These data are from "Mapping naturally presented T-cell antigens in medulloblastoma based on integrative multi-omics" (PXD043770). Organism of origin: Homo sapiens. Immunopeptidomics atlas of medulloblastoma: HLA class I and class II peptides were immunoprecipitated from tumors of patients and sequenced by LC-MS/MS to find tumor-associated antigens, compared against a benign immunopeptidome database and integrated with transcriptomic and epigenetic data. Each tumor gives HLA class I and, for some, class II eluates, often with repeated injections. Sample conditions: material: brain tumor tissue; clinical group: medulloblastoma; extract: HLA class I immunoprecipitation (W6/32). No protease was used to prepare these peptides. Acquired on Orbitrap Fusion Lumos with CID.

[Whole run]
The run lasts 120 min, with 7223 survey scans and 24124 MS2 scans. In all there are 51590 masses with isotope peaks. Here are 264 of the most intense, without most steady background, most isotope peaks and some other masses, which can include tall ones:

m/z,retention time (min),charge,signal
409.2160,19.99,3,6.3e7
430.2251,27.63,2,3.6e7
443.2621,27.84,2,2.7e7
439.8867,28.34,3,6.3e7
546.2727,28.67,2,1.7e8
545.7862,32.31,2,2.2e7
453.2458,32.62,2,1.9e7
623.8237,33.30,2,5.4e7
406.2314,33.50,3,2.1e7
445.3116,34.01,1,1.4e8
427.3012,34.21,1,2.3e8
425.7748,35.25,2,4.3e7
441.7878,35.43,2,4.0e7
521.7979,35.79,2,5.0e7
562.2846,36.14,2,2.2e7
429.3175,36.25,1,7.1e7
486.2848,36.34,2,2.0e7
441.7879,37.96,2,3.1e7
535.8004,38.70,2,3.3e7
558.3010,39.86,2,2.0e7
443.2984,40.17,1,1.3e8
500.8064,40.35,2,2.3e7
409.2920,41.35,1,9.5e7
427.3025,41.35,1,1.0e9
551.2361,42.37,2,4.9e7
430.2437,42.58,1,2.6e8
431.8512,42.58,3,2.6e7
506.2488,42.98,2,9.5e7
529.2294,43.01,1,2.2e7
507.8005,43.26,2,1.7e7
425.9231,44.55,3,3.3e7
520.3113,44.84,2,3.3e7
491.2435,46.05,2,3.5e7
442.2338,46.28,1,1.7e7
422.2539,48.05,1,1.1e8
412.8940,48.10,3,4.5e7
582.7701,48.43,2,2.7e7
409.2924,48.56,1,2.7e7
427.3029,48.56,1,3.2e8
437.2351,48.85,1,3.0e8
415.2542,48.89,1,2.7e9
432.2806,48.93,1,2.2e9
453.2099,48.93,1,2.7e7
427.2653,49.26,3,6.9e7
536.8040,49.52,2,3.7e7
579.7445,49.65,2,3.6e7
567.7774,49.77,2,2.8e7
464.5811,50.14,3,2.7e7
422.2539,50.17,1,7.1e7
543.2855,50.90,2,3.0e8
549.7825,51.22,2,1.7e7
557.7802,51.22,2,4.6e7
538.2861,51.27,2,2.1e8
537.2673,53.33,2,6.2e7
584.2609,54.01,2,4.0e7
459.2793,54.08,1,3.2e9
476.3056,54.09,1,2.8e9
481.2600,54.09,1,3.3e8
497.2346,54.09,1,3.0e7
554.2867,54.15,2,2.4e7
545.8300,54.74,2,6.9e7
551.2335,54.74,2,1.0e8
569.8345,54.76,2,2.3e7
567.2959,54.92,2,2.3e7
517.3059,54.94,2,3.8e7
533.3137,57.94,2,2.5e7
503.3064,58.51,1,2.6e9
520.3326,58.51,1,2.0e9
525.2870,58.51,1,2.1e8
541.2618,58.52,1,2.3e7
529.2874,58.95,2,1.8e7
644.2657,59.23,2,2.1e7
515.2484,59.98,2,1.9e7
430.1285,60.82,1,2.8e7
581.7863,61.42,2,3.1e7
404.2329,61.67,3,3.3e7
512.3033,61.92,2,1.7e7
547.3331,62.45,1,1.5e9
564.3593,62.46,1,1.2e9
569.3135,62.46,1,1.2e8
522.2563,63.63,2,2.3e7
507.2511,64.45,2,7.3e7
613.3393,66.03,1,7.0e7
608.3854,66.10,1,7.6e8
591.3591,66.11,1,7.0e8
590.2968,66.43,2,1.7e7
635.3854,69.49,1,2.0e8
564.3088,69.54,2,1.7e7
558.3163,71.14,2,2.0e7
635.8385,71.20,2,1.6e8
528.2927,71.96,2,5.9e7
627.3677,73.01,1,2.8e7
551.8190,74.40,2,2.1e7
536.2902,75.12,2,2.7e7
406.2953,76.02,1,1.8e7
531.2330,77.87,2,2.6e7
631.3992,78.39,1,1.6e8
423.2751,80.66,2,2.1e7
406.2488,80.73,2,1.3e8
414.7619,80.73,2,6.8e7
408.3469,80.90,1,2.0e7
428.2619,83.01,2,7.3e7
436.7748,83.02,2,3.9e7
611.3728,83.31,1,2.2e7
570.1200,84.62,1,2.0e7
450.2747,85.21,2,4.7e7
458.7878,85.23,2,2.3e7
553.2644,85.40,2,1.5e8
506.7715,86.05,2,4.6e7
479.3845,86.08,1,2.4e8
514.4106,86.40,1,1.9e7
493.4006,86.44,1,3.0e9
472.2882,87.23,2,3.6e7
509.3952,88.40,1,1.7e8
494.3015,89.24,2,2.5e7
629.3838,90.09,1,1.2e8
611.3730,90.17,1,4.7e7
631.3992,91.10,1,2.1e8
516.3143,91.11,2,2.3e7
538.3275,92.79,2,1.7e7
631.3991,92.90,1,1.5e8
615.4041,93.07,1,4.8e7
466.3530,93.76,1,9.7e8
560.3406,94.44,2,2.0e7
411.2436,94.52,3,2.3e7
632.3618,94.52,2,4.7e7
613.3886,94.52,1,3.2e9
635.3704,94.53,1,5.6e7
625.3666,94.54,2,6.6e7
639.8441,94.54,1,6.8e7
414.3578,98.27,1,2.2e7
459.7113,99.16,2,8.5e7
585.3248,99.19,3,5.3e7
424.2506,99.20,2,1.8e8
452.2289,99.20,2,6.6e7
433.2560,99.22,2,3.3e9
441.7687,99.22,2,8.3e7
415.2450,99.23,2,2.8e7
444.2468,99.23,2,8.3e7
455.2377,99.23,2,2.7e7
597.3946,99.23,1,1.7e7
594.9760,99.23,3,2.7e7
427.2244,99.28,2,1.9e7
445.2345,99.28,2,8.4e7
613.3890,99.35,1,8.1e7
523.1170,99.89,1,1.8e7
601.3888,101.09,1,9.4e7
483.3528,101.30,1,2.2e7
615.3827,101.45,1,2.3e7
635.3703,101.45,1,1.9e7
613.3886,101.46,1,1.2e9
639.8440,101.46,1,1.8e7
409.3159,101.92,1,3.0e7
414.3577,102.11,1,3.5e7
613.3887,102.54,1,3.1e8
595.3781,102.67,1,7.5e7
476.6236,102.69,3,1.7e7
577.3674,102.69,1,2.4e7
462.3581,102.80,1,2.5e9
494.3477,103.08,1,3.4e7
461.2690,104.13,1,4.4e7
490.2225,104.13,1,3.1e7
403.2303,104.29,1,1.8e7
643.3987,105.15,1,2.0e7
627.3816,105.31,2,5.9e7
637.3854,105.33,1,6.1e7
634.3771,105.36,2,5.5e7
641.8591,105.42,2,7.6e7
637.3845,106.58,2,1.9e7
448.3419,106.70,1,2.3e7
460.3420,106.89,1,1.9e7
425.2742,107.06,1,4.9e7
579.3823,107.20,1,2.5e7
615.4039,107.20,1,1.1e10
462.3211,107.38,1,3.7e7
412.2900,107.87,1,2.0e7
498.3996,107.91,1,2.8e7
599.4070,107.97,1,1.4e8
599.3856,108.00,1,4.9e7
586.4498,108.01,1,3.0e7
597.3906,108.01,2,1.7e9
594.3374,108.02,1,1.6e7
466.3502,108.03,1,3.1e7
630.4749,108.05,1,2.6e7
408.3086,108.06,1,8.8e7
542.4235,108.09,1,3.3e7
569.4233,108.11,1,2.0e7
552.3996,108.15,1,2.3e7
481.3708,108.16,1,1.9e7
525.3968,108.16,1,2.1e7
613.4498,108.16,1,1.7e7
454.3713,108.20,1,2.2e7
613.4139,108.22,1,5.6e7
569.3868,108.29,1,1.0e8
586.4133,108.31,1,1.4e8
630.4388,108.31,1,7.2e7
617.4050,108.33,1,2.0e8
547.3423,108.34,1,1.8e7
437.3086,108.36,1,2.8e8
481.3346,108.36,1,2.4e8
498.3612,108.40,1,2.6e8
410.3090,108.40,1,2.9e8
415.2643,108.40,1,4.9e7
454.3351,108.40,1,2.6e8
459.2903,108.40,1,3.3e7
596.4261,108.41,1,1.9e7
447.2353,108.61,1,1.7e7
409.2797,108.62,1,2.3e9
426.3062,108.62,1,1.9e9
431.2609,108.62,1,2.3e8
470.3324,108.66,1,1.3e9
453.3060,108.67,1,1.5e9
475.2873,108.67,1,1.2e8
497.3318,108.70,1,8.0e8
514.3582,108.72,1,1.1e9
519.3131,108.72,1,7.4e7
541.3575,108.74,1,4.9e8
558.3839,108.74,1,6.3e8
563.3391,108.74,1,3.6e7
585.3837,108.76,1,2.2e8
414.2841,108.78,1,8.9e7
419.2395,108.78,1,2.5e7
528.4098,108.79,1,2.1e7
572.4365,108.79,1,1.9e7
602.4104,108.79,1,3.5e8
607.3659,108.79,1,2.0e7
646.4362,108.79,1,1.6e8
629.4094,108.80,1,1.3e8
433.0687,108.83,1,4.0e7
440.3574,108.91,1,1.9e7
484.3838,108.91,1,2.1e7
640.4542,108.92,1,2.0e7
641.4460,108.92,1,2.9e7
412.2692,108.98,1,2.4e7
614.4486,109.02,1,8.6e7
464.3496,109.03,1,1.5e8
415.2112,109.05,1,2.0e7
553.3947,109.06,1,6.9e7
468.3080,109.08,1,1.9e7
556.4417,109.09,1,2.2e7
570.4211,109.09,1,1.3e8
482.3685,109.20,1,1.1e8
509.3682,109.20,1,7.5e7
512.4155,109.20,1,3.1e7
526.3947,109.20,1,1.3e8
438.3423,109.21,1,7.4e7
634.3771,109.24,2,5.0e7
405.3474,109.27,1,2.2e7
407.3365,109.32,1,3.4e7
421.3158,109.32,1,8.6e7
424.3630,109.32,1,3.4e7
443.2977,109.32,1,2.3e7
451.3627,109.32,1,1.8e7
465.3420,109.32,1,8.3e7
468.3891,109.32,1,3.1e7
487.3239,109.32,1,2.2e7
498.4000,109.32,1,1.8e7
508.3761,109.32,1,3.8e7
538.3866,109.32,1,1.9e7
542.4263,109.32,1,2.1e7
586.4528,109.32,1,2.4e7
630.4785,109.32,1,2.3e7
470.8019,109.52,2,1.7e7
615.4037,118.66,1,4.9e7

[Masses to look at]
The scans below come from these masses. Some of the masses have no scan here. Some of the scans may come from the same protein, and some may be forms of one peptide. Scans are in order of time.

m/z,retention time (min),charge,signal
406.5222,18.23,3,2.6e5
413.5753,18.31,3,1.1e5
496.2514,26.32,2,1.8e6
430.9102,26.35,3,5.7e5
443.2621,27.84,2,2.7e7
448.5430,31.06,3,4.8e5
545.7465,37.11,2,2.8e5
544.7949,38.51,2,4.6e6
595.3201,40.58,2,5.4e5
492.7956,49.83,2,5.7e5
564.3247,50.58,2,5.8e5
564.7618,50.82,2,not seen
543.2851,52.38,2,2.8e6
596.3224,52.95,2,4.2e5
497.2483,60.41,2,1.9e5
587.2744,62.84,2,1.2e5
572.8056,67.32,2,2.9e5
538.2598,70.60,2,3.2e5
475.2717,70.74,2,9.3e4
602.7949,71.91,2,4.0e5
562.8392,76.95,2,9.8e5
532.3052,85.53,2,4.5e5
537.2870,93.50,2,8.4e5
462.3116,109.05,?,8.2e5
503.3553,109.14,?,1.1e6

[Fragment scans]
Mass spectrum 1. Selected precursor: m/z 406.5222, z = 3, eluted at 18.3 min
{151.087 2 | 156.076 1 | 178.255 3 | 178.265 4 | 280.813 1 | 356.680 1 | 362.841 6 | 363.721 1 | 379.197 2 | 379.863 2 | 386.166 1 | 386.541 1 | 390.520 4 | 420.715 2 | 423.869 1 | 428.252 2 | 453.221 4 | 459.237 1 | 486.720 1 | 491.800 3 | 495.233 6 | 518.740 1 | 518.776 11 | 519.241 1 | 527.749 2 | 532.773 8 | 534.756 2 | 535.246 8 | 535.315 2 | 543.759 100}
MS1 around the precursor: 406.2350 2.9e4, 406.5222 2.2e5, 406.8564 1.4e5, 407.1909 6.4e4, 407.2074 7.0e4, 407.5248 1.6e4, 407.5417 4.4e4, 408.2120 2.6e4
Matched peaks: {"y5²⁺": 356.68, "y7²⁺": 495.23, "y8²⁺": 543.76, "y8³⁺": 362.84, "b6²⁺": 386.17, "b8²⁺": 518.74, "y7-NH3²⁺": 486.72, "y8-NH3²⁺": 535.25, "b8²⁺ iso1": 519.24}
ID: MPYNHQHKY - 0.99

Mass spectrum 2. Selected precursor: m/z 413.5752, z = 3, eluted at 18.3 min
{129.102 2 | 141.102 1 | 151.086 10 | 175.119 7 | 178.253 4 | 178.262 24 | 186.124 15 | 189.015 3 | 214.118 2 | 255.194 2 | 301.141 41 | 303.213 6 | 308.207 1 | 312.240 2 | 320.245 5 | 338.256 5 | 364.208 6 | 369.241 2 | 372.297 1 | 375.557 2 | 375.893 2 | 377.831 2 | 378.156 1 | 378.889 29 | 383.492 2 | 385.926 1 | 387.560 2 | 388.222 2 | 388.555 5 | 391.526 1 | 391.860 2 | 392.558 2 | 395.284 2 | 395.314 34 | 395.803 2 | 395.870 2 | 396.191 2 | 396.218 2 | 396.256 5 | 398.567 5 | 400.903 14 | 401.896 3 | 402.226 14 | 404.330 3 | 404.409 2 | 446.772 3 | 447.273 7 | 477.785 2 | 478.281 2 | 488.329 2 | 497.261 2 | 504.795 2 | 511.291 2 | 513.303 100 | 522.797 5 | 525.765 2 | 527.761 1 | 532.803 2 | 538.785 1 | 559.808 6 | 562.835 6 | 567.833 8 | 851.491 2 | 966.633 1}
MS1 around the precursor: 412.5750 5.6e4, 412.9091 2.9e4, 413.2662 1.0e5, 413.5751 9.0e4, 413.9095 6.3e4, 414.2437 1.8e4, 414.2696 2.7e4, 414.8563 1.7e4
Matched peaks: {"y1": 175.12, "y2": 303.21, "y4": 488.33, "y7²⁺": 477.79, "y8²⁺": 513.30, "y9²⁺": 562.84, "y9³⁺": 375.56, "b2": 214.12, "b9²⁺": 532.80, "y8-NH3²⁺": 504.80, "b7-NH3²⁺": 396.19, "a2": 186.12, "y9³⁺ iso1": 375.89}
ID: NVARYFGKKR - 0.99

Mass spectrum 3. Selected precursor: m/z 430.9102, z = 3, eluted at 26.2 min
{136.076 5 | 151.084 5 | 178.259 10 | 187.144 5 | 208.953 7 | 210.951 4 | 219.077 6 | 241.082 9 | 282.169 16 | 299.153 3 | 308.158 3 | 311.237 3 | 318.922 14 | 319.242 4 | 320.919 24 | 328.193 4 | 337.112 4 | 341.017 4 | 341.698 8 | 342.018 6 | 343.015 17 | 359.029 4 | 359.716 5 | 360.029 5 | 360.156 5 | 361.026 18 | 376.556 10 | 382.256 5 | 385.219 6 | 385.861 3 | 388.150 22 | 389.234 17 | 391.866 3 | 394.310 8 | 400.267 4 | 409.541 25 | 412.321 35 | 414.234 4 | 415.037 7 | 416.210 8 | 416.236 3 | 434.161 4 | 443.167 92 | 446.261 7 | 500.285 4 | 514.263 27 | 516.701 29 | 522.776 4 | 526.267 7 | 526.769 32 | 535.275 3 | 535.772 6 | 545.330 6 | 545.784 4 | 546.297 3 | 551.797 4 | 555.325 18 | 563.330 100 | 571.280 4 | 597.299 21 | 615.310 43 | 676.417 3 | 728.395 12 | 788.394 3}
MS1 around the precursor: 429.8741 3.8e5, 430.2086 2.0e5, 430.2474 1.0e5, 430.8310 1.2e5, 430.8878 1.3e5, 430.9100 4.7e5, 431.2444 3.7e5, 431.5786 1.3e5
Matched peaks: {"y4": 563.33, "y4²⁺": 282.17, "y5": 676.42, "y6²⁺": 389.23, "b3": 385.22, "b4": 514.26, "b5": 615.31, "b5²⁺": 308.16, "b6": 728.40, "b9²⁺": 555.33, "b5-H2O": 597.30, "b5-H2O²⁺": 299.15, "int. PRK": 382.26, "immonium Y": 136.08}
ID: REVETLPRKY - 0.99

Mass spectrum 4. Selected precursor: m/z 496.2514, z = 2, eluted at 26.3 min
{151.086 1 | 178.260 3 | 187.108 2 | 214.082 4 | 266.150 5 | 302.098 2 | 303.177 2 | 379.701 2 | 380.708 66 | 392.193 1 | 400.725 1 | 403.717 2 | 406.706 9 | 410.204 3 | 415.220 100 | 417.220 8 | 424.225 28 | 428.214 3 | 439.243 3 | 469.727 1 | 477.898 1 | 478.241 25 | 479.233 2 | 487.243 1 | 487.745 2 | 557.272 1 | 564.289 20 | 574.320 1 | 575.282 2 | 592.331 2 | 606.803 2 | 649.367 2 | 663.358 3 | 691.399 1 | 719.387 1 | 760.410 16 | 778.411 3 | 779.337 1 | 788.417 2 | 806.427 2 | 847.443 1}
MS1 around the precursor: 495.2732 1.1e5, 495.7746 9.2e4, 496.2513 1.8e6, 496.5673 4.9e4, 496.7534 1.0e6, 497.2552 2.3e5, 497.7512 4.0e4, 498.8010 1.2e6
Matched peaks: {"y2": 303.18, "y3": 417.22, "y4": 564.29, "y5": 663.36, "y6": 760.41, "y6²⁺": 380.71, "y7": 847.44, "y7²⁺": 424.23, "b5": 428.21, "b6": 575.28, "y7-H2O²⁺": 415.22, "b3-H2O": 214.08, "b5-H2O": 410.20, "b6-H2O": 557.27, "parent-H2O²⁺": 487.24}
ID: GSSPVFNQR - 0.99

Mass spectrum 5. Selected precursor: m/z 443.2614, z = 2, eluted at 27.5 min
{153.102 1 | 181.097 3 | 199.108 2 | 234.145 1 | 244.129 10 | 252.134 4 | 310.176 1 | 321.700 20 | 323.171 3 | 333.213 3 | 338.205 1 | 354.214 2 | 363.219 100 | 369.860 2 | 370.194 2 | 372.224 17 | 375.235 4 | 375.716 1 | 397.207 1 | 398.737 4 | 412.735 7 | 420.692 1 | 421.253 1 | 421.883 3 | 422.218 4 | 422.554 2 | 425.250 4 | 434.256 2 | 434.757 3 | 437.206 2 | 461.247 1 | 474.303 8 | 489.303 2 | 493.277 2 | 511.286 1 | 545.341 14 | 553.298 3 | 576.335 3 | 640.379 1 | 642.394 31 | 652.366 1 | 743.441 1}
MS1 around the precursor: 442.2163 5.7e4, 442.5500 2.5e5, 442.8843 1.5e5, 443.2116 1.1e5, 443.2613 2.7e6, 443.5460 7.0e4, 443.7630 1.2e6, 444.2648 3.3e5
Matched peaks: {"y3": 375.24, "y4": 474.30, "y5": 545.34, "y6": 642.39, "y6²⁺": 321.70, "y7": 743.44, "y7²⁺": 372.22, "b3": 244.13, "b6": 511.29, "y7-H2O²⁺": 363.22, "y8-H2O²⁺": 398.74, "b4-H2O": 323.17, "b6-H2O": 493.28, "b8-H2O²⁺": 375.72, "parent-H2O²⁺": 434.26, "int. TP-H2O": 181.10, "int. TP": 199.11}
ID: AATPAVRTV - 0.99

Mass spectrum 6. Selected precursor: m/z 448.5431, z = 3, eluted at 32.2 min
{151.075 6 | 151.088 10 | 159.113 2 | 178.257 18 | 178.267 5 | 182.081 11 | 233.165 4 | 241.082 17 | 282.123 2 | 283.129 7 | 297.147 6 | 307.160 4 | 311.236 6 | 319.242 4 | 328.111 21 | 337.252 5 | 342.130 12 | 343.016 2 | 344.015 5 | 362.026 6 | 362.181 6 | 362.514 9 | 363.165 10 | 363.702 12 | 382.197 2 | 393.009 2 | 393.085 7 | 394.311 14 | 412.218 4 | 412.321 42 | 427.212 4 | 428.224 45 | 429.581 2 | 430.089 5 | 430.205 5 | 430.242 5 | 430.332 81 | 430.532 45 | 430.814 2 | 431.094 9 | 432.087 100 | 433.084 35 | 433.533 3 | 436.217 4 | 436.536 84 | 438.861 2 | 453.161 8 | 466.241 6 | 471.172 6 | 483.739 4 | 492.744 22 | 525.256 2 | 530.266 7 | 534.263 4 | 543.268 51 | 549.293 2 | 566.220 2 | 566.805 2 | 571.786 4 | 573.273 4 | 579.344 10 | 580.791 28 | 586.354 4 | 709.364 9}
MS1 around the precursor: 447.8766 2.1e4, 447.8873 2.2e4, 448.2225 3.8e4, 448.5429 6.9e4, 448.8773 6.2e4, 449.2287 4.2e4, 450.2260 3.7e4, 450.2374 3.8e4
Matched peaks: {"y1": 182.08, "y4²⁺": 307.16, "y5²⁺": 363.70, "y6²⁺": 428.22, "y7²⁺": 492.74, "y8²⁺": 543.27, "y8³⁺": 362.51, "y5-NH3": 709.36, "y7-H2O²⁺": 483.74, "y8-H2O²⁺": 534.26, "b2-H2O": 241.08, "b3-H2O": 342.13, "b4-H2O": 471.17, "parent-CH4SO³⁺": 427.21}
ID: EETEELM[Oxidation]RKY - 0.99

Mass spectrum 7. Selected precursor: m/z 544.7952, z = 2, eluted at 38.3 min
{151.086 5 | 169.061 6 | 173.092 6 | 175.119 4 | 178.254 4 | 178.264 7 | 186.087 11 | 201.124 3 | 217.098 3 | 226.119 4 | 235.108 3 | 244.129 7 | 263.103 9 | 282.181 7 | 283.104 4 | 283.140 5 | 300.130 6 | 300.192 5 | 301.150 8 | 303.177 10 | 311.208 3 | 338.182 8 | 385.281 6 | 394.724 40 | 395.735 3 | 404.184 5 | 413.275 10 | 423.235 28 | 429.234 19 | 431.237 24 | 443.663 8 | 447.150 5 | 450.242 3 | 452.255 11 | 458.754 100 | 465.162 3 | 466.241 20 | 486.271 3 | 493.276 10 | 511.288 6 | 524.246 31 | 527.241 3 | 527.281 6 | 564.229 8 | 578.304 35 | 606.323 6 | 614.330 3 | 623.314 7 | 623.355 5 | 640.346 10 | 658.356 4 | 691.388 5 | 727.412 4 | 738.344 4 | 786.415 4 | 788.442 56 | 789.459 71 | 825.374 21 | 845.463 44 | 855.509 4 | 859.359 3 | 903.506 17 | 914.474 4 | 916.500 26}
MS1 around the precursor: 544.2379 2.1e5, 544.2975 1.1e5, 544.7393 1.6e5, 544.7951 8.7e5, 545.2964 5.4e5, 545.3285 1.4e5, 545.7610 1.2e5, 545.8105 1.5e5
Matched peaks: {"y1": 175.12, "y2": 303.18, "y3": 431.24, "y4": 578.30, "y5": 691.39, "y6": 788.44, "y6²⁺": 394.72, "y7": 845.46, "y7²⁺": 423.24, "y8": 916.50, "y8²⁺": 458.75, "b2": 173.09, "b3": 244.13, "b4": 301.15, "b6": 511.29, "b7": 658.36, "b8": 786.42, "b9": 914.47, "y8-NH3²⁺": 450.24, "b3-H2O": 226.12, "b4-H2O": 283.14, "b6-H2O": 493.28, "b7-H2O": 640.35, "int. PLFQ": 486.27, "int. PLFQQ": 614.33}
ID: TAAGPLFQQR - 0.99
Further peaks fit a co-eluting peptide: NANPLIYQR/2 at m/z 544.79, with b2 186.09, b3 300.13, y3 466.24, b6 623.36, y6 789.46, y7 903.51

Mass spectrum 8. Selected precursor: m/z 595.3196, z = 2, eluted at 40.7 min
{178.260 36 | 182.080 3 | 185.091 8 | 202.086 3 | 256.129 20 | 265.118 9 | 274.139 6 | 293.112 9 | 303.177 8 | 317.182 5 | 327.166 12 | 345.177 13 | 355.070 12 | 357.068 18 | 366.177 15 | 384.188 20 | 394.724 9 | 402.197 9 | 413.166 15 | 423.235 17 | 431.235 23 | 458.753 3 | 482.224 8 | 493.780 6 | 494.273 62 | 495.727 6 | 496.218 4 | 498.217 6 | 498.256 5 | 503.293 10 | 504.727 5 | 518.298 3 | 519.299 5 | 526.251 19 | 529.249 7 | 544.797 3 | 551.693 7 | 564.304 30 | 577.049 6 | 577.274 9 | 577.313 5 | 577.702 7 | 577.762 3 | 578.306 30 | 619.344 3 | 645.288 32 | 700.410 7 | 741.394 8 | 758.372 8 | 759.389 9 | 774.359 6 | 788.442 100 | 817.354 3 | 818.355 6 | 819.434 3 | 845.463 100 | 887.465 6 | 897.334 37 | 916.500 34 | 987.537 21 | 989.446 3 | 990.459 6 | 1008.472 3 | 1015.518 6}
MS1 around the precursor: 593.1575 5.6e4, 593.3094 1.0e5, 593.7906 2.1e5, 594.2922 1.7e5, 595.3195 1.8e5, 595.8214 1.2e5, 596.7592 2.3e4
Against scan 7, the neutral mass is about 101.05 Da heavier. Shared peaks include that scan's y3, y4, y6, y6²⁺, y7, y7²⁺, y8 and y8²⁺. Shifted by that mass: that scan's b2 to 274.14 (b3 here), b3 to 345.18 (b4 here), b4 to 402.20 (b5 here), b8 to 887.47 (b9 here), b9 to 1015.52 (b10 here).
Matched peaks: {"y2": 303.18, "y3": 431.24, "y4": 578.31, "y6": 788.44, "y6²⁺": 394.72, "y7": 845.46, "y7²⁺": 423.24, "y8": 916.50, "y8²⁺": 458.75, "y9": 987.54, "y9²⁺": 494.27, "y10²⁺": 544.80, "b3": 274.14, "b4": 345.18, "b5": 402.20, "b9": 887.47, "b10": 1015.52, "b2-H2O": 185.09, "b3-H2O": 256.13, "b4-H2O": 327.17, "b5-H2O": 384.19, "b8-H2O": 741.39, "a4": 317.18}
ID: TTAAGPLFQQR - 0.99

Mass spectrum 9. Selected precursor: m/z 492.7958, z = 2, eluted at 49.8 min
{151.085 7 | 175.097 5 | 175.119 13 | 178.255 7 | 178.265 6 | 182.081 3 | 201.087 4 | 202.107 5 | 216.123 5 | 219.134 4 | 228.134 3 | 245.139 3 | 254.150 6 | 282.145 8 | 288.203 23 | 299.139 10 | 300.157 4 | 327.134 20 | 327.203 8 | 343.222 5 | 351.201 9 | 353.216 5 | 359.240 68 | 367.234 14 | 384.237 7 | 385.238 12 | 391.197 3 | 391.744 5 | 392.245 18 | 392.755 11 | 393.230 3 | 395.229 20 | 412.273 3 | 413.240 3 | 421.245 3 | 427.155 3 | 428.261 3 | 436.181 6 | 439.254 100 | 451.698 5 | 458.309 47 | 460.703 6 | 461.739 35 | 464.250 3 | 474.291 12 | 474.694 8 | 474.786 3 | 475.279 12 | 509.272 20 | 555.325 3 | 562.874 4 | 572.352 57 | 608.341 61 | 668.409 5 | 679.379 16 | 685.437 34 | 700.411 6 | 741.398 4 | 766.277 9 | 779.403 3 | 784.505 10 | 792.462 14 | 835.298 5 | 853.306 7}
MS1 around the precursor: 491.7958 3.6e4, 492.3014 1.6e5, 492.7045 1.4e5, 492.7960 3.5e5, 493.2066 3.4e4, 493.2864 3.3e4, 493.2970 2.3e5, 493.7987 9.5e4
Matched peaks: {"y1": 175.12, "y2": 288.20, "y3": 359.24, "y4": 458.31, "y5": 572.35, "y6": 685.44, "y6²⁺": 343.22, "y7": 784.51, "y7²⁺": 392.76, "b2": 201.09, "b3": 300.16, "b4": 413.24, "y5-NH3": 555.33, "y6-NH3": 668.41, "b3-H2O": 282.15, "b4-H2O": 395.23, "b5-H2O": 509.27, "b6-H2O": 608.34, "b7-H2O": 679.38, "b8-H2O": 792.46, "int. LN": 228.13, "int. VLN": 327.20}
ID: EAVLNVALR - 0.99

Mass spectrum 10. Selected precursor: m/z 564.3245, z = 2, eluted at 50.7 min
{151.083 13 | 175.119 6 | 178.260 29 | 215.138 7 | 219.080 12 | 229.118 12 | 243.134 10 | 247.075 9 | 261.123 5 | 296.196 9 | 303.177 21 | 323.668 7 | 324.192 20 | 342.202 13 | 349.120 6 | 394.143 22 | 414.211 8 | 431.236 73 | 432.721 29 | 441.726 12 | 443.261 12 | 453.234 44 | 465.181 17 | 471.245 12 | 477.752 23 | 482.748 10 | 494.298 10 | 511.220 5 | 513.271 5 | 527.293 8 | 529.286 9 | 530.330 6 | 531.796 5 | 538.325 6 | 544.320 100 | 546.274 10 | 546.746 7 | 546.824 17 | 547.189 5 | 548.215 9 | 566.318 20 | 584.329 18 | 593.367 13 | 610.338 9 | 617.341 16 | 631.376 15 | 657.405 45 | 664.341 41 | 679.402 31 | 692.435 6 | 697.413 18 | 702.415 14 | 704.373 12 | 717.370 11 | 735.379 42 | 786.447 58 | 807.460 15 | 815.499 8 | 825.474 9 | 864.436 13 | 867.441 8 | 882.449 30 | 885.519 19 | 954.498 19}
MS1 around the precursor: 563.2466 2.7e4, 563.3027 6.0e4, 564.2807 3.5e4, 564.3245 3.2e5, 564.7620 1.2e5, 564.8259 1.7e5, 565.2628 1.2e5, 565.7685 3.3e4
Matched peaks: {"y1": 175.12, "y2": 303.18, "y3": 431.24, "y4": 544.32, "y5": 657.41, "y6": 786.45, "y7": 885.52, "y7²⁺": 443.26, "b2": 243.13, "b3": 342.20, "b4": 471.25, "b5": 584.33, "b6": 697.41, "b7": 825.47, "y3-NH3": 414.21, "y4-NH3": 527.29, "b3-H2O": 324.19, "b4-H2O": 453.23, "b5-H2O": 566.32, "b6-H2O": 679.40, "b7-H2O": 807.46, "a2": 215.14, "int. VE": 229.12}
ID: ELVEIIQQR - 0.99
Further peaks fit a co-eluting peptide: DMFATPQYR/2 at m/z 564.76, with b2 247.08, b3 394.14, b4 465.18, y5 664.34, y6 735.38, y7 882.45

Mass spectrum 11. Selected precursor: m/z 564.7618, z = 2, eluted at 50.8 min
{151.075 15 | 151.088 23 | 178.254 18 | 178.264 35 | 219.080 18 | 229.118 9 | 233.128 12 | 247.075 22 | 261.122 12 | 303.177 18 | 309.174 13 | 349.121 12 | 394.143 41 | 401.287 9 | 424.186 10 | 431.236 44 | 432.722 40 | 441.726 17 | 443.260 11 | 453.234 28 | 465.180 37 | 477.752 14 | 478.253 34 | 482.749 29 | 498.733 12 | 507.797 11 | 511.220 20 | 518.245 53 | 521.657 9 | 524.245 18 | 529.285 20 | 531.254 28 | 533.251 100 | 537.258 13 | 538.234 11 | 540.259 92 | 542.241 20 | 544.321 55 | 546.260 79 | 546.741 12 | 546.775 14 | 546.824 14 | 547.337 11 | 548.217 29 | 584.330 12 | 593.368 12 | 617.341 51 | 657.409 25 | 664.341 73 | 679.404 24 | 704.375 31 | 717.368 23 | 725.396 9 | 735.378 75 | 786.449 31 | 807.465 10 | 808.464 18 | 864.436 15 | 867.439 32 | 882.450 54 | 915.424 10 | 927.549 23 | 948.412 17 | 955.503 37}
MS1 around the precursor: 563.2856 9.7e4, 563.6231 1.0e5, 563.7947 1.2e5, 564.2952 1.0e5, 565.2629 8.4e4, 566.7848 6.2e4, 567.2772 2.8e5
Matched peaks: {"y5": 664.34, "y6": 735.38, "y7": 882.45, "y7²⁺": 441.73, "b2": 247.08, "b3": 394.14, "b4": 465.18, "y6-H2O": 717.37, "y7-H2O": 864.44, "y7-H2O²⁺": 432.72, "y8-NH3²⁺": 498.73, "b5-H2O": 548.22, "a2": 219.08}
ID: DMFATPQYR - 0.90
Further peaks fit a co-eluting peptide: ELVEIIQQR/2 at m/z 564.32, with y2 303.18, y3 431.24, y4 544.32, b5 584.33, y5 657.41, y6 786.45

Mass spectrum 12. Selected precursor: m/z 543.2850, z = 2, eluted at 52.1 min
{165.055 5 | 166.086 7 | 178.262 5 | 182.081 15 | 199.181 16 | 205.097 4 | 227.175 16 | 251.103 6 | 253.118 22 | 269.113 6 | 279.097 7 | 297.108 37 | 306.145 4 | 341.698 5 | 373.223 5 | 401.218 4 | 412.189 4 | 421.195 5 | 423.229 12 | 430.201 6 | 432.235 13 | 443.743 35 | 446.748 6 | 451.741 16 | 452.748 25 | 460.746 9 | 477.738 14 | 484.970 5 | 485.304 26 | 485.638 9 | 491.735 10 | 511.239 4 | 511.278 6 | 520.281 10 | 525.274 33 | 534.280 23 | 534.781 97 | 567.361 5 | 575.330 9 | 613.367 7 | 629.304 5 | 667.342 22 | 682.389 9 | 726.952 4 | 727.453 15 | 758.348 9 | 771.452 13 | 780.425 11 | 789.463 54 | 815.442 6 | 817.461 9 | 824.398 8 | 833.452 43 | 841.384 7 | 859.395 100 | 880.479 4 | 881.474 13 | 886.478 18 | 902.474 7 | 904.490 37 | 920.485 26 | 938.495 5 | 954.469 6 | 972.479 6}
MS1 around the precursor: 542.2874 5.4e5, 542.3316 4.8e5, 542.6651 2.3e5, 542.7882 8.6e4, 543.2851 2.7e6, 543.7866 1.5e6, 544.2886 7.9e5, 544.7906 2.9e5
Matched peaks: {"y1": 182.08, "y2": 297.11, "y4": 511.24, "y5": 667.34, "y6": 780.43, "y7": 881.47, "y8": 938.50, "b2": 205.10, "b3": 306.15, "b5": 575.33, "b7": 789.46, "b8": 904.49, "b8²⁺": 452.75, "y2-H2O": 279.10, "y7-H2O²⁺": 432.24, "y8-H2O": 920.49, "y8-H2O²⁺": 460.75, "b4-H2O": 401.22, "b7-H2O": 771.45, "b8-H2O": 886.48, "b8-H2O²⁺": 443.74, "parent-H2O²⁺": 534.28}
ID: FGTIRTIDY - 0.99
Further peaks fit a co-eluting peptide: ILTERGYSF/2 at m/z 543.28, with y1 166.09, b2 227.18, y2 253.12, b5 613.37, y5 629.30, y6 758.35, b7 833.45, y7 859.40, y8 972.48

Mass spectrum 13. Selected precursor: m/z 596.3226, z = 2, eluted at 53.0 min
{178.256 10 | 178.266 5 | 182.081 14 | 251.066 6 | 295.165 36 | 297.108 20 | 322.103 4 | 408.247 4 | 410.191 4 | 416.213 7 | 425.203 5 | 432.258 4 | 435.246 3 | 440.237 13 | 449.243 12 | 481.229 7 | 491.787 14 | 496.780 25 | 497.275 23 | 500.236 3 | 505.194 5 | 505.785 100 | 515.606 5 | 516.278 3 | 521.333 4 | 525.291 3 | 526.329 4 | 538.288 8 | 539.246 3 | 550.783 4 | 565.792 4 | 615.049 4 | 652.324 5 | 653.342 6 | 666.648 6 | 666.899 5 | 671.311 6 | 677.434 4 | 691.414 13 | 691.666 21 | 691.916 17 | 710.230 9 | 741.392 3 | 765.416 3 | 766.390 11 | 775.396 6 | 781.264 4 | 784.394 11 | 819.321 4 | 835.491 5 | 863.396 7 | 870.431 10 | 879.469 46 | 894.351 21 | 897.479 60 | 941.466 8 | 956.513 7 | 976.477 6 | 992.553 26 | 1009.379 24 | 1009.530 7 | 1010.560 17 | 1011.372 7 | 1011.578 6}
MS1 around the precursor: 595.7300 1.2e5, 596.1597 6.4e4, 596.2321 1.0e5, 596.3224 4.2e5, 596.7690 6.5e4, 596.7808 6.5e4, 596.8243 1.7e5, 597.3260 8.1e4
Matched peaks: {"y1": 182.08, "y2": 295.17, "y3": 408.25, "y4": 521.33, "y5": 677.43, "b5": 671.31, "b6": 784.39, "b7": 897.48, "b7²⁺": 449.24, "b8": 1010.56, "b8²⁺": 505.79, "b6-H2O": 766.39, "b7-H2O": 879.47, "b7-H2O²⁺": 440.24, "b8-H2O": 992.55, "b8-H2O²⁺": 496.78, "b8-NH3²⁺": 497.28}
ID: EEQQRLLLY - 0.99

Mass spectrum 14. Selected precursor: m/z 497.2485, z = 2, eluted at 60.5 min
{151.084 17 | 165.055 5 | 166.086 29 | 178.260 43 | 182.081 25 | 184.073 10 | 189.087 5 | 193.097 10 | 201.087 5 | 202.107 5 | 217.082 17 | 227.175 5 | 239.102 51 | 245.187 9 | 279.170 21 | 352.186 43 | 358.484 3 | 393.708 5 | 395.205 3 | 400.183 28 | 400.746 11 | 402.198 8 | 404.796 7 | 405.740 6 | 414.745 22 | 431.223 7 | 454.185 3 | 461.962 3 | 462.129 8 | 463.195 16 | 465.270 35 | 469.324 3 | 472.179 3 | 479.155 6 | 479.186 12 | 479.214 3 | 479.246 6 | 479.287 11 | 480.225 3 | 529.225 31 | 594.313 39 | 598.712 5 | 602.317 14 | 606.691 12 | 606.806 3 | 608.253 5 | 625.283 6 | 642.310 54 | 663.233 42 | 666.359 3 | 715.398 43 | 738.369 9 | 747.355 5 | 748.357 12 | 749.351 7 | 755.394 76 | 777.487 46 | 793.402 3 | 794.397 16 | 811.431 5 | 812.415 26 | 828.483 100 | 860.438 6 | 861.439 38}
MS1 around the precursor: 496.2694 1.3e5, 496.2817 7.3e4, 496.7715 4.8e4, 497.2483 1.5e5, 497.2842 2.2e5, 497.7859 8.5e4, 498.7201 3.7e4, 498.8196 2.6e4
Matched peaks: {"y1": 182.08, "y2": 239.10, "y3": 352.19, "y4": 465.27, "y5": 594.31, "y7": 793.40, "b2": 201.09, "b4": 400.18, "b5": 529.23, "b6": 642.31, "b7": 755.39, "b8": 812.42, "b6-NH3": 625.28, "b7-NH3": 738.37, "b8-H2O": 794.40, "int. LL": 227.18}
ID: AEAQELLGY - 0.99

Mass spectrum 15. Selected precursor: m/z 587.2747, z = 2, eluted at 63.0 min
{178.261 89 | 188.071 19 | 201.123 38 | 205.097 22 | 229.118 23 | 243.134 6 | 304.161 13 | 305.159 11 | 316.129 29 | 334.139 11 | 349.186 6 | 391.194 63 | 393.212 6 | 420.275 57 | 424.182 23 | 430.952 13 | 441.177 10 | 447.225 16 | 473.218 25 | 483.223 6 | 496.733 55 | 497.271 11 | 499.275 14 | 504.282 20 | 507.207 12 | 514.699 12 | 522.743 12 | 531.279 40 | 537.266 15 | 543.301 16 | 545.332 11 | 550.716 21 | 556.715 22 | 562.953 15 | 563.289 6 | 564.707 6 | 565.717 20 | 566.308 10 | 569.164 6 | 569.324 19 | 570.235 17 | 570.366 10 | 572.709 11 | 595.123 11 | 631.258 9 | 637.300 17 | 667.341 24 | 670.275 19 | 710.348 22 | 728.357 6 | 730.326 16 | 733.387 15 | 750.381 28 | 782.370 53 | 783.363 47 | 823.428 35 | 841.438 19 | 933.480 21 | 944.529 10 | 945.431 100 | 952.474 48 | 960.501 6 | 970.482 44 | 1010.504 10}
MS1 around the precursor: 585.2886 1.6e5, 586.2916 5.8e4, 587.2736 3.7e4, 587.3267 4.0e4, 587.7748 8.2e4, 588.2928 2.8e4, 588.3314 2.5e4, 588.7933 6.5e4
Matched peaks: {"y2": 304.16, "y3": 391.19, "y4": 504.28, "y5": 667.34, "y6": 782.37, "y7": 945.43, "y7²⁺": 473.22, "b2": 229.12, "b4": 507.21, "b5": 670.28, "b6": 783.36, "a2": 201.12}
ID: DLYDYISER - 0.99

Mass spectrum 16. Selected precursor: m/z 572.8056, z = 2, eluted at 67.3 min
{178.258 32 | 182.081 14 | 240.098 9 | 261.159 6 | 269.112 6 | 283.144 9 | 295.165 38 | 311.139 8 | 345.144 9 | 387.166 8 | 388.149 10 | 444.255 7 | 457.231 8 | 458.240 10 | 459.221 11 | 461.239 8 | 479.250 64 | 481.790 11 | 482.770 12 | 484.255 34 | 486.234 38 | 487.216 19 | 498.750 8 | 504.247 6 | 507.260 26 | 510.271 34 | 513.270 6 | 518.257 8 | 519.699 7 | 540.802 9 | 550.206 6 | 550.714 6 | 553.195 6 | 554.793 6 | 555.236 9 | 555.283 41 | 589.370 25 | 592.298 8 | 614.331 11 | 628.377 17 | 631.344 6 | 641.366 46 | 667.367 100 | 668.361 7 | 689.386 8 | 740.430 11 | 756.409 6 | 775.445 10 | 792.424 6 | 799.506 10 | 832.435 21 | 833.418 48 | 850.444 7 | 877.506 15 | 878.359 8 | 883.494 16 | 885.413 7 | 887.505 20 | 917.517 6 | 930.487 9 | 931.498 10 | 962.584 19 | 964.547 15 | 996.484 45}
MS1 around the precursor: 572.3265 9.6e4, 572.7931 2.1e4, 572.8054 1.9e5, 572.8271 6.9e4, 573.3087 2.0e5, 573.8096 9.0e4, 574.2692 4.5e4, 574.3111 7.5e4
Matched peaks: {"y2": 295.17, "y4": 513.27, "y5": 641.37, "y6": 740.43, "y7": 887.51, "y7²⁺": 444.26, "b4": 504.25, "b7": 850.44, "b8²⁺": 507.26, "b2-H2O": 240.10, "b3-H2O": 387.17, "b3-NH3": 388.15, "b4-H2O": 486.23, "b4-NH3": 487.22, "b5-H2O": 614.33, "b7-H2O": 832.44, "b7-NH3": 833.42, "b8-NH3": 996.48, "b8-NH3²⁺": 498.75, "int. KAFY": 510.27}
ID: QEFVKAFYL - 0.99
Further peaks fit a co-eluting peptide: RWNPLPLSY/2 at m/z 573.31, with y1 182.08, y2 269.11, b3 457.23, y4 479.25, b5 667.37, y6 689.39, b7 877.51

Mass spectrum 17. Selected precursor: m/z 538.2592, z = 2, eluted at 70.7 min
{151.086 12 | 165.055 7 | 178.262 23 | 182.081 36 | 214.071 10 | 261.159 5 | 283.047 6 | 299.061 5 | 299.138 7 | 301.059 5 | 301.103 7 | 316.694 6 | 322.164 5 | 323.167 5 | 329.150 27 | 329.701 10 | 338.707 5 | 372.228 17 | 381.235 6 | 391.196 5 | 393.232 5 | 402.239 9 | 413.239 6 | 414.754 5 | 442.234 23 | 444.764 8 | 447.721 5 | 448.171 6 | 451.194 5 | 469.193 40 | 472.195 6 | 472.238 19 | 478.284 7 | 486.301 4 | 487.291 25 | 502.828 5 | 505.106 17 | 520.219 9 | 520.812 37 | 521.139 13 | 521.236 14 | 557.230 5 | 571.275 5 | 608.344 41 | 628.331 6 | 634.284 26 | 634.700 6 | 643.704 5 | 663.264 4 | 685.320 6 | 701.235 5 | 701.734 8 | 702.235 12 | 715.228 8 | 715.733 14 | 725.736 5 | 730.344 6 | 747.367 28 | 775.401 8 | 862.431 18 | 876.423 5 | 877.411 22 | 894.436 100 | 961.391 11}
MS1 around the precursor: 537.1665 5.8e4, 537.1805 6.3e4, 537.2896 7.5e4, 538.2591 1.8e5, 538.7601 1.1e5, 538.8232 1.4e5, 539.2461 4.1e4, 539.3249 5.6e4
Matched peaks: {"y1": 182.08, "y2": 329.15, "y3": 442.23, "y4": 571.28, "y6": 685.32, "b3": 391.20, "b6": 634.28, "b7": 747.37, "b8": 894.44, "b7-NH3": 730.34, "b8-H2O": 876.42, "b8-NH3": 877.41}
ID: YINGGELFY - 0.99

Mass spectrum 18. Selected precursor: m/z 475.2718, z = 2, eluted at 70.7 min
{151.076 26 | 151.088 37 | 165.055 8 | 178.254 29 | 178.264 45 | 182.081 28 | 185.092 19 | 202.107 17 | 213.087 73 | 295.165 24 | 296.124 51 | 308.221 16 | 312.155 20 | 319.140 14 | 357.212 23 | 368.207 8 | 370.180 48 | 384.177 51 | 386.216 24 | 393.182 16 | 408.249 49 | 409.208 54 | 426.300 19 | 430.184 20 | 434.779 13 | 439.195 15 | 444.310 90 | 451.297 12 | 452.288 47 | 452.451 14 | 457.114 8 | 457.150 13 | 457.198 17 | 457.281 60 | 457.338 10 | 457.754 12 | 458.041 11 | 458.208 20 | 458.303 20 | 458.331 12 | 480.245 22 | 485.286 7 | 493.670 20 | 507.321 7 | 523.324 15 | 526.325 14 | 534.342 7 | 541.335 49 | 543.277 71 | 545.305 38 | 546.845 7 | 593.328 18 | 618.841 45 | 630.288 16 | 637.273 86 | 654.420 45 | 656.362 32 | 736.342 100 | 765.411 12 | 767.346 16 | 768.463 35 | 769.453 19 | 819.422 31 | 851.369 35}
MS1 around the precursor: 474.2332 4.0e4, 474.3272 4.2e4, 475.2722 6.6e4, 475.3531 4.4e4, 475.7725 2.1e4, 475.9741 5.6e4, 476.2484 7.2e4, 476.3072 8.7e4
Matched peaks: {"y1": 182.08, "y2": 296.12, "y3": 409.21, "y4": 480.25, "y5": 593.33, "y7": 765.41, "b4": 357.21, "b6": 541.34, "b7": 654.42, "b8": 768.46, "b5-H2O": 452.29, "b6-H2O": 523.32}
ID: ALATLALNY - 0.99

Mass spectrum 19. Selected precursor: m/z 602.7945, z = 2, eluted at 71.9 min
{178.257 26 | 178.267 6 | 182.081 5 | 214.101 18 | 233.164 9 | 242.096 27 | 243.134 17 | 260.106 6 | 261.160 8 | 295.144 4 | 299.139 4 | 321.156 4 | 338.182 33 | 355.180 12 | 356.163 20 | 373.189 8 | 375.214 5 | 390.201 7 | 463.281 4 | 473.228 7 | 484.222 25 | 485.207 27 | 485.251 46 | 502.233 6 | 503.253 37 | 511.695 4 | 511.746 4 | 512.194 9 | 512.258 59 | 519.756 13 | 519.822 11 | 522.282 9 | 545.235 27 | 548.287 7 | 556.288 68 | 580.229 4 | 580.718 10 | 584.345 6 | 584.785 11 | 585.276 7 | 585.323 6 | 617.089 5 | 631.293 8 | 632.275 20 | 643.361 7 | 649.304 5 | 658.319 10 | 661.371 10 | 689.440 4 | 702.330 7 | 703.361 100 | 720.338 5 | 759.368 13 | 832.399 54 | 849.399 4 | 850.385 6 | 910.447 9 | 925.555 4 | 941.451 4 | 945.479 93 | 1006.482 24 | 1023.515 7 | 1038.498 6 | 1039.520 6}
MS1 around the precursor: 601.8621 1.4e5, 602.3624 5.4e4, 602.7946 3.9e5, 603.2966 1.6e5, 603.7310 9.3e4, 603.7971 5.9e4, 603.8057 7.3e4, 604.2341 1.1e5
Matched peaks: {"y1": 182.08, "y2": 338.18, "y3": 485.25, "y4": 556.29, "y5": 703.36, "y6": 832.40, "y7": 945.48, "b2": 260.11, "b3": 373.19, "b4": 502.23, "b5": 649.30, "b6": 720.34, "b8": 1023.52, "b8²⁺": 512.26, "y2-NH3": 321.16, "b2-H2O": 242.10, "b3-H2O": 355.18, "b3-NH3": 356.16, "b4-H2O": 484.22, "b4-NH3": 485.21, "b5-H2O": 631.29, "b5-NH3": 632.28, "b6-H2O": 702.33, "b7-H2O": 849.40, "b7-NH3": 850.39, "b8-NH3": 1006.48, "b8-H2O²⁺": 503.25, "int. LE": 243.13, "int. AFR": 375.21, "int. LEF": 390.20, "int. FAFR": 522.28}
ID: QMLEFAFRY - 0.99
Further peaks fit a co-eluting peptide: IFWTLPHEY/2 at m/z 603.30, with b2 261.16, y4 545.24, b4 548.29, y5 658.32, b5 661.37, y6 759.37

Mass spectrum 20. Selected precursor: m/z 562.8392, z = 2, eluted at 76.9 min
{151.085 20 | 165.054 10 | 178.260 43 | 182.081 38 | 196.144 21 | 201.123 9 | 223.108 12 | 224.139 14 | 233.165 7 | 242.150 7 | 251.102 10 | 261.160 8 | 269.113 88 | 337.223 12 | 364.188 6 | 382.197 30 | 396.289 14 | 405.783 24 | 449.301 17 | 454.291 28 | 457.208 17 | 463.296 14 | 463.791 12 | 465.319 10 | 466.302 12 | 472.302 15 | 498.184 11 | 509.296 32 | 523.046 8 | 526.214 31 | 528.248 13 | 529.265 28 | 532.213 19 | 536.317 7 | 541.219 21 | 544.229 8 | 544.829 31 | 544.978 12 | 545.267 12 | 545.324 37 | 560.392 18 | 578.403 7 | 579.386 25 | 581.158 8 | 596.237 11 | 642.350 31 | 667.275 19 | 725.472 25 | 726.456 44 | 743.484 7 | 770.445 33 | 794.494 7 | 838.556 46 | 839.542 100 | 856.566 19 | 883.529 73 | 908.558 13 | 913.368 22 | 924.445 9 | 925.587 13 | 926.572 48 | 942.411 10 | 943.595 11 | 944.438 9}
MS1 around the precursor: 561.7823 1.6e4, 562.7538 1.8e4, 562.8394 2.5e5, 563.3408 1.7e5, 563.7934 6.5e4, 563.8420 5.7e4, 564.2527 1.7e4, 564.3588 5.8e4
Matched peaks: {"y1": 182.08, "y2": 269.11, "y3": 382.20, "y4": 529.27, "y5": 642.35, "y6": 770.45, "y7": 883.53, "b2": 242.15, "b6": 743.48, "b7": 856.57, "b8": 943.60, "b8²⁺": 472.30, "y2-H2O": 251.10, "y3-H2O": 364.19, "b2-H2O": 224.14, "b3-H2O": 337.22, "b4-H2O": 465.32, "b4-NH3": 466.30, "b4-H2O²⁺": 233.17, "b5-H2O": 578.40, "b5-NH3": 579.39, "b6-H2O": 725.47, "b6-NH3": 726.46, "b7-H2O": 838.56, "b7-NH3": 839.54, "b8-H2O": 925.59, "b8-NH3": 926.57, "b8-H2O²⁺": 463.30, "b8-NH3²⁺": 463.79, "int. LS": 201.12, "int. LF": 261.16}
ID: QILKLFLSY - 0.99

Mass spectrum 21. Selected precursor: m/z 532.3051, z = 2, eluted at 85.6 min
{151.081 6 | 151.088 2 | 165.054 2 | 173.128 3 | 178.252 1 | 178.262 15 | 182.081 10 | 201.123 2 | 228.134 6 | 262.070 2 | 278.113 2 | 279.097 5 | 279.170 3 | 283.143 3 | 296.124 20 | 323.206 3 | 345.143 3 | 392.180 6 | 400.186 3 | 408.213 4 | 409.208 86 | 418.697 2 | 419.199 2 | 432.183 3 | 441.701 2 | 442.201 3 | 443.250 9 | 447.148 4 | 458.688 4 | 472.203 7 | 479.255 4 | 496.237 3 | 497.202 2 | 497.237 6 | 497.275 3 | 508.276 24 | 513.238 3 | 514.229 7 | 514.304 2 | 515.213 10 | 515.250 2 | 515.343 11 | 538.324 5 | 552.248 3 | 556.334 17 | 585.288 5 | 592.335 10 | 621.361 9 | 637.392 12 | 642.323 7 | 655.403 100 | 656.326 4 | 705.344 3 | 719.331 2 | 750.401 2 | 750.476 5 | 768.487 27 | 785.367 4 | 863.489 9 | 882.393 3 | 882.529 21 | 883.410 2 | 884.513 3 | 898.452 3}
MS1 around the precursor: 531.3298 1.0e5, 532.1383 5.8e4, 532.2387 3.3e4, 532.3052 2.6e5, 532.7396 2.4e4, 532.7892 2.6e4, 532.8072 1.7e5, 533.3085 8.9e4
Matched peaks: {"y1": 182.08, "y2": 296.12, "y3": 409.21, "y4": 508.28, "y5": 621.36, "y6": 750.40, "y7": 863.49, "b2": 201.12, "b4": 443.25, "b5": 556.33, "b6": 655.40, "b7": 768.49, "b8": 882.53, "y2-H2O": 278.11, "y2-NH3": 279.10, "y3-NH3": 392.18, "b5-H2O": 538.32, "b6-H2O": 637.39, "b7-H2O": 750.48, "a2": 173.13, "int. IN": 228.13}
ID: TVLELVINY - 0.99

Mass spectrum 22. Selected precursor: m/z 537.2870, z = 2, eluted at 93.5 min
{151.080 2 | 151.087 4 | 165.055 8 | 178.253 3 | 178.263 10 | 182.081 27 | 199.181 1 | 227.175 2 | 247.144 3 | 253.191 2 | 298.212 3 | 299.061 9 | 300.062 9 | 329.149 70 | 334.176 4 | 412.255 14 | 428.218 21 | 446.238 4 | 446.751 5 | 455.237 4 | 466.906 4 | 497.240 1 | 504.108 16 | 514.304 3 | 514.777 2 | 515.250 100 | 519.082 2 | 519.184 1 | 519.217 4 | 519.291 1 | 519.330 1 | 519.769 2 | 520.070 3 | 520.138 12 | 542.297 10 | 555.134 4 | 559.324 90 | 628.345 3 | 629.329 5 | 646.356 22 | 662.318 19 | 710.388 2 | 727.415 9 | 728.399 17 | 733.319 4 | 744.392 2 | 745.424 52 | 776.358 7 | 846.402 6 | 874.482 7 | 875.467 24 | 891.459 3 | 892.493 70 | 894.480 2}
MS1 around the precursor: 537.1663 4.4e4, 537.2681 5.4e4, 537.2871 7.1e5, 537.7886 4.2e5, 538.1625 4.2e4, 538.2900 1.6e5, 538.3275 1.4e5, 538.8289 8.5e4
Matched peaks: {"y1": 182.08, "y2": 329.15, "y3": 428.22, "y4": 515.25, "y5": 662.32, "y6": 776.36, "b3": 298.21, "b4": 412.26, "b5": 559.32, "b6": 646.36, "b7": 745.42, "b8": 892.49, "y4-H2O": 497.24, "b5-NH3": 542.30, "b6-H2O": 628.35, "b6-NH3": 629.33, "b7-H2O": 727.42, "b7-NH3": 728.40, "b8-H2O": 874.48, "b8-NH3": 875.47, "int. VF": 247.14, "int. FSV": 334.18, "int. ALNF": 446.24}
ID: LALNFSVFY - 0.99

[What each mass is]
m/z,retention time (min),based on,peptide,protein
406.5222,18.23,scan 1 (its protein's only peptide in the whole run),MPYNHQHKY,FADS1 (rests on one peptide)
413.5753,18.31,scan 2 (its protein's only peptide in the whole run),NVARYFGKKR,YEATS4 (rests on one peptide)
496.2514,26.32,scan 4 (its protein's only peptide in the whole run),GSSPVFNQR,SUPT7L (rests on one peptide)
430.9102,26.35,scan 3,REVETLPRKY,UTRN
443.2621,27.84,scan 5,AATPAVRTV,PABPC1 (or a close relative)
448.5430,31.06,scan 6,EETEELM[Oxidation]RKY,UTRN
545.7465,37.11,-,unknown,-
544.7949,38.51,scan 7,TAAGPLFQQR,PQBP1
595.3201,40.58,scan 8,TTAAGPLFQQR,PQBP1
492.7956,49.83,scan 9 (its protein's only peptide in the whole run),EAVLNVALR,RNF145 (rests on one peptide)
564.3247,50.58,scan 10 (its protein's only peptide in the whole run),ELVEIIQQR,MID2 (rests on one peptide)
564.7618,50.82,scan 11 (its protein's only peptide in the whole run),DMFATPQYR,ADIPOR2 (rests on one peptide)
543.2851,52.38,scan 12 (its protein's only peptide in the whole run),FGTIRTIDY,RBM15 (rests on one peptide)
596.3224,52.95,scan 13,EEQQRLLLY,MED12
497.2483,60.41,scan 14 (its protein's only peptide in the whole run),AEAQELLGY,GADD45GIP1 (rests on one peptide)
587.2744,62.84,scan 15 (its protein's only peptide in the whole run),DLYDYISER,NUAK2 (rests on one peptide)
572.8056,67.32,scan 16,QEFVKAFYL,PSMD7
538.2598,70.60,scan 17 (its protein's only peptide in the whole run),YINGGELFY,SGK1 (rests on one peptide)
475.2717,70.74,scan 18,ALATLALNY,PLAA
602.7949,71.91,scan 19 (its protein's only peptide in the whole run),QMLEFAFRY,TAF9B (or a close relative) (rests on one peptide)
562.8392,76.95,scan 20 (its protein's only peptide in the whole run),QILKLFLSY,PCYOX1 (rests on one peptide)
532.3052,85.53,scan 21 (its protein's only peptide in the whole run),TVLELVINY,OAS1 (rests on one peptide)
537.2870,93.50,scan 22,LALNFSVFY,YWHAH (or a close relative)
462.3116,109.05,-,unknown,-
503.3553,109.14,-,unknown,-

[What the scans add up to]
- Scans 3 and 6: 2 peptides of Utrophin (UTRN, P46939). These scans cover residues 264-273 and 2346-2355 of its 3433 residues.
- Scans 7 and 8: 2 peptides of Polyglutamine-binding protein 1 (PQBP1, O60828). These scans cover residues 233-243 of its 265 residues.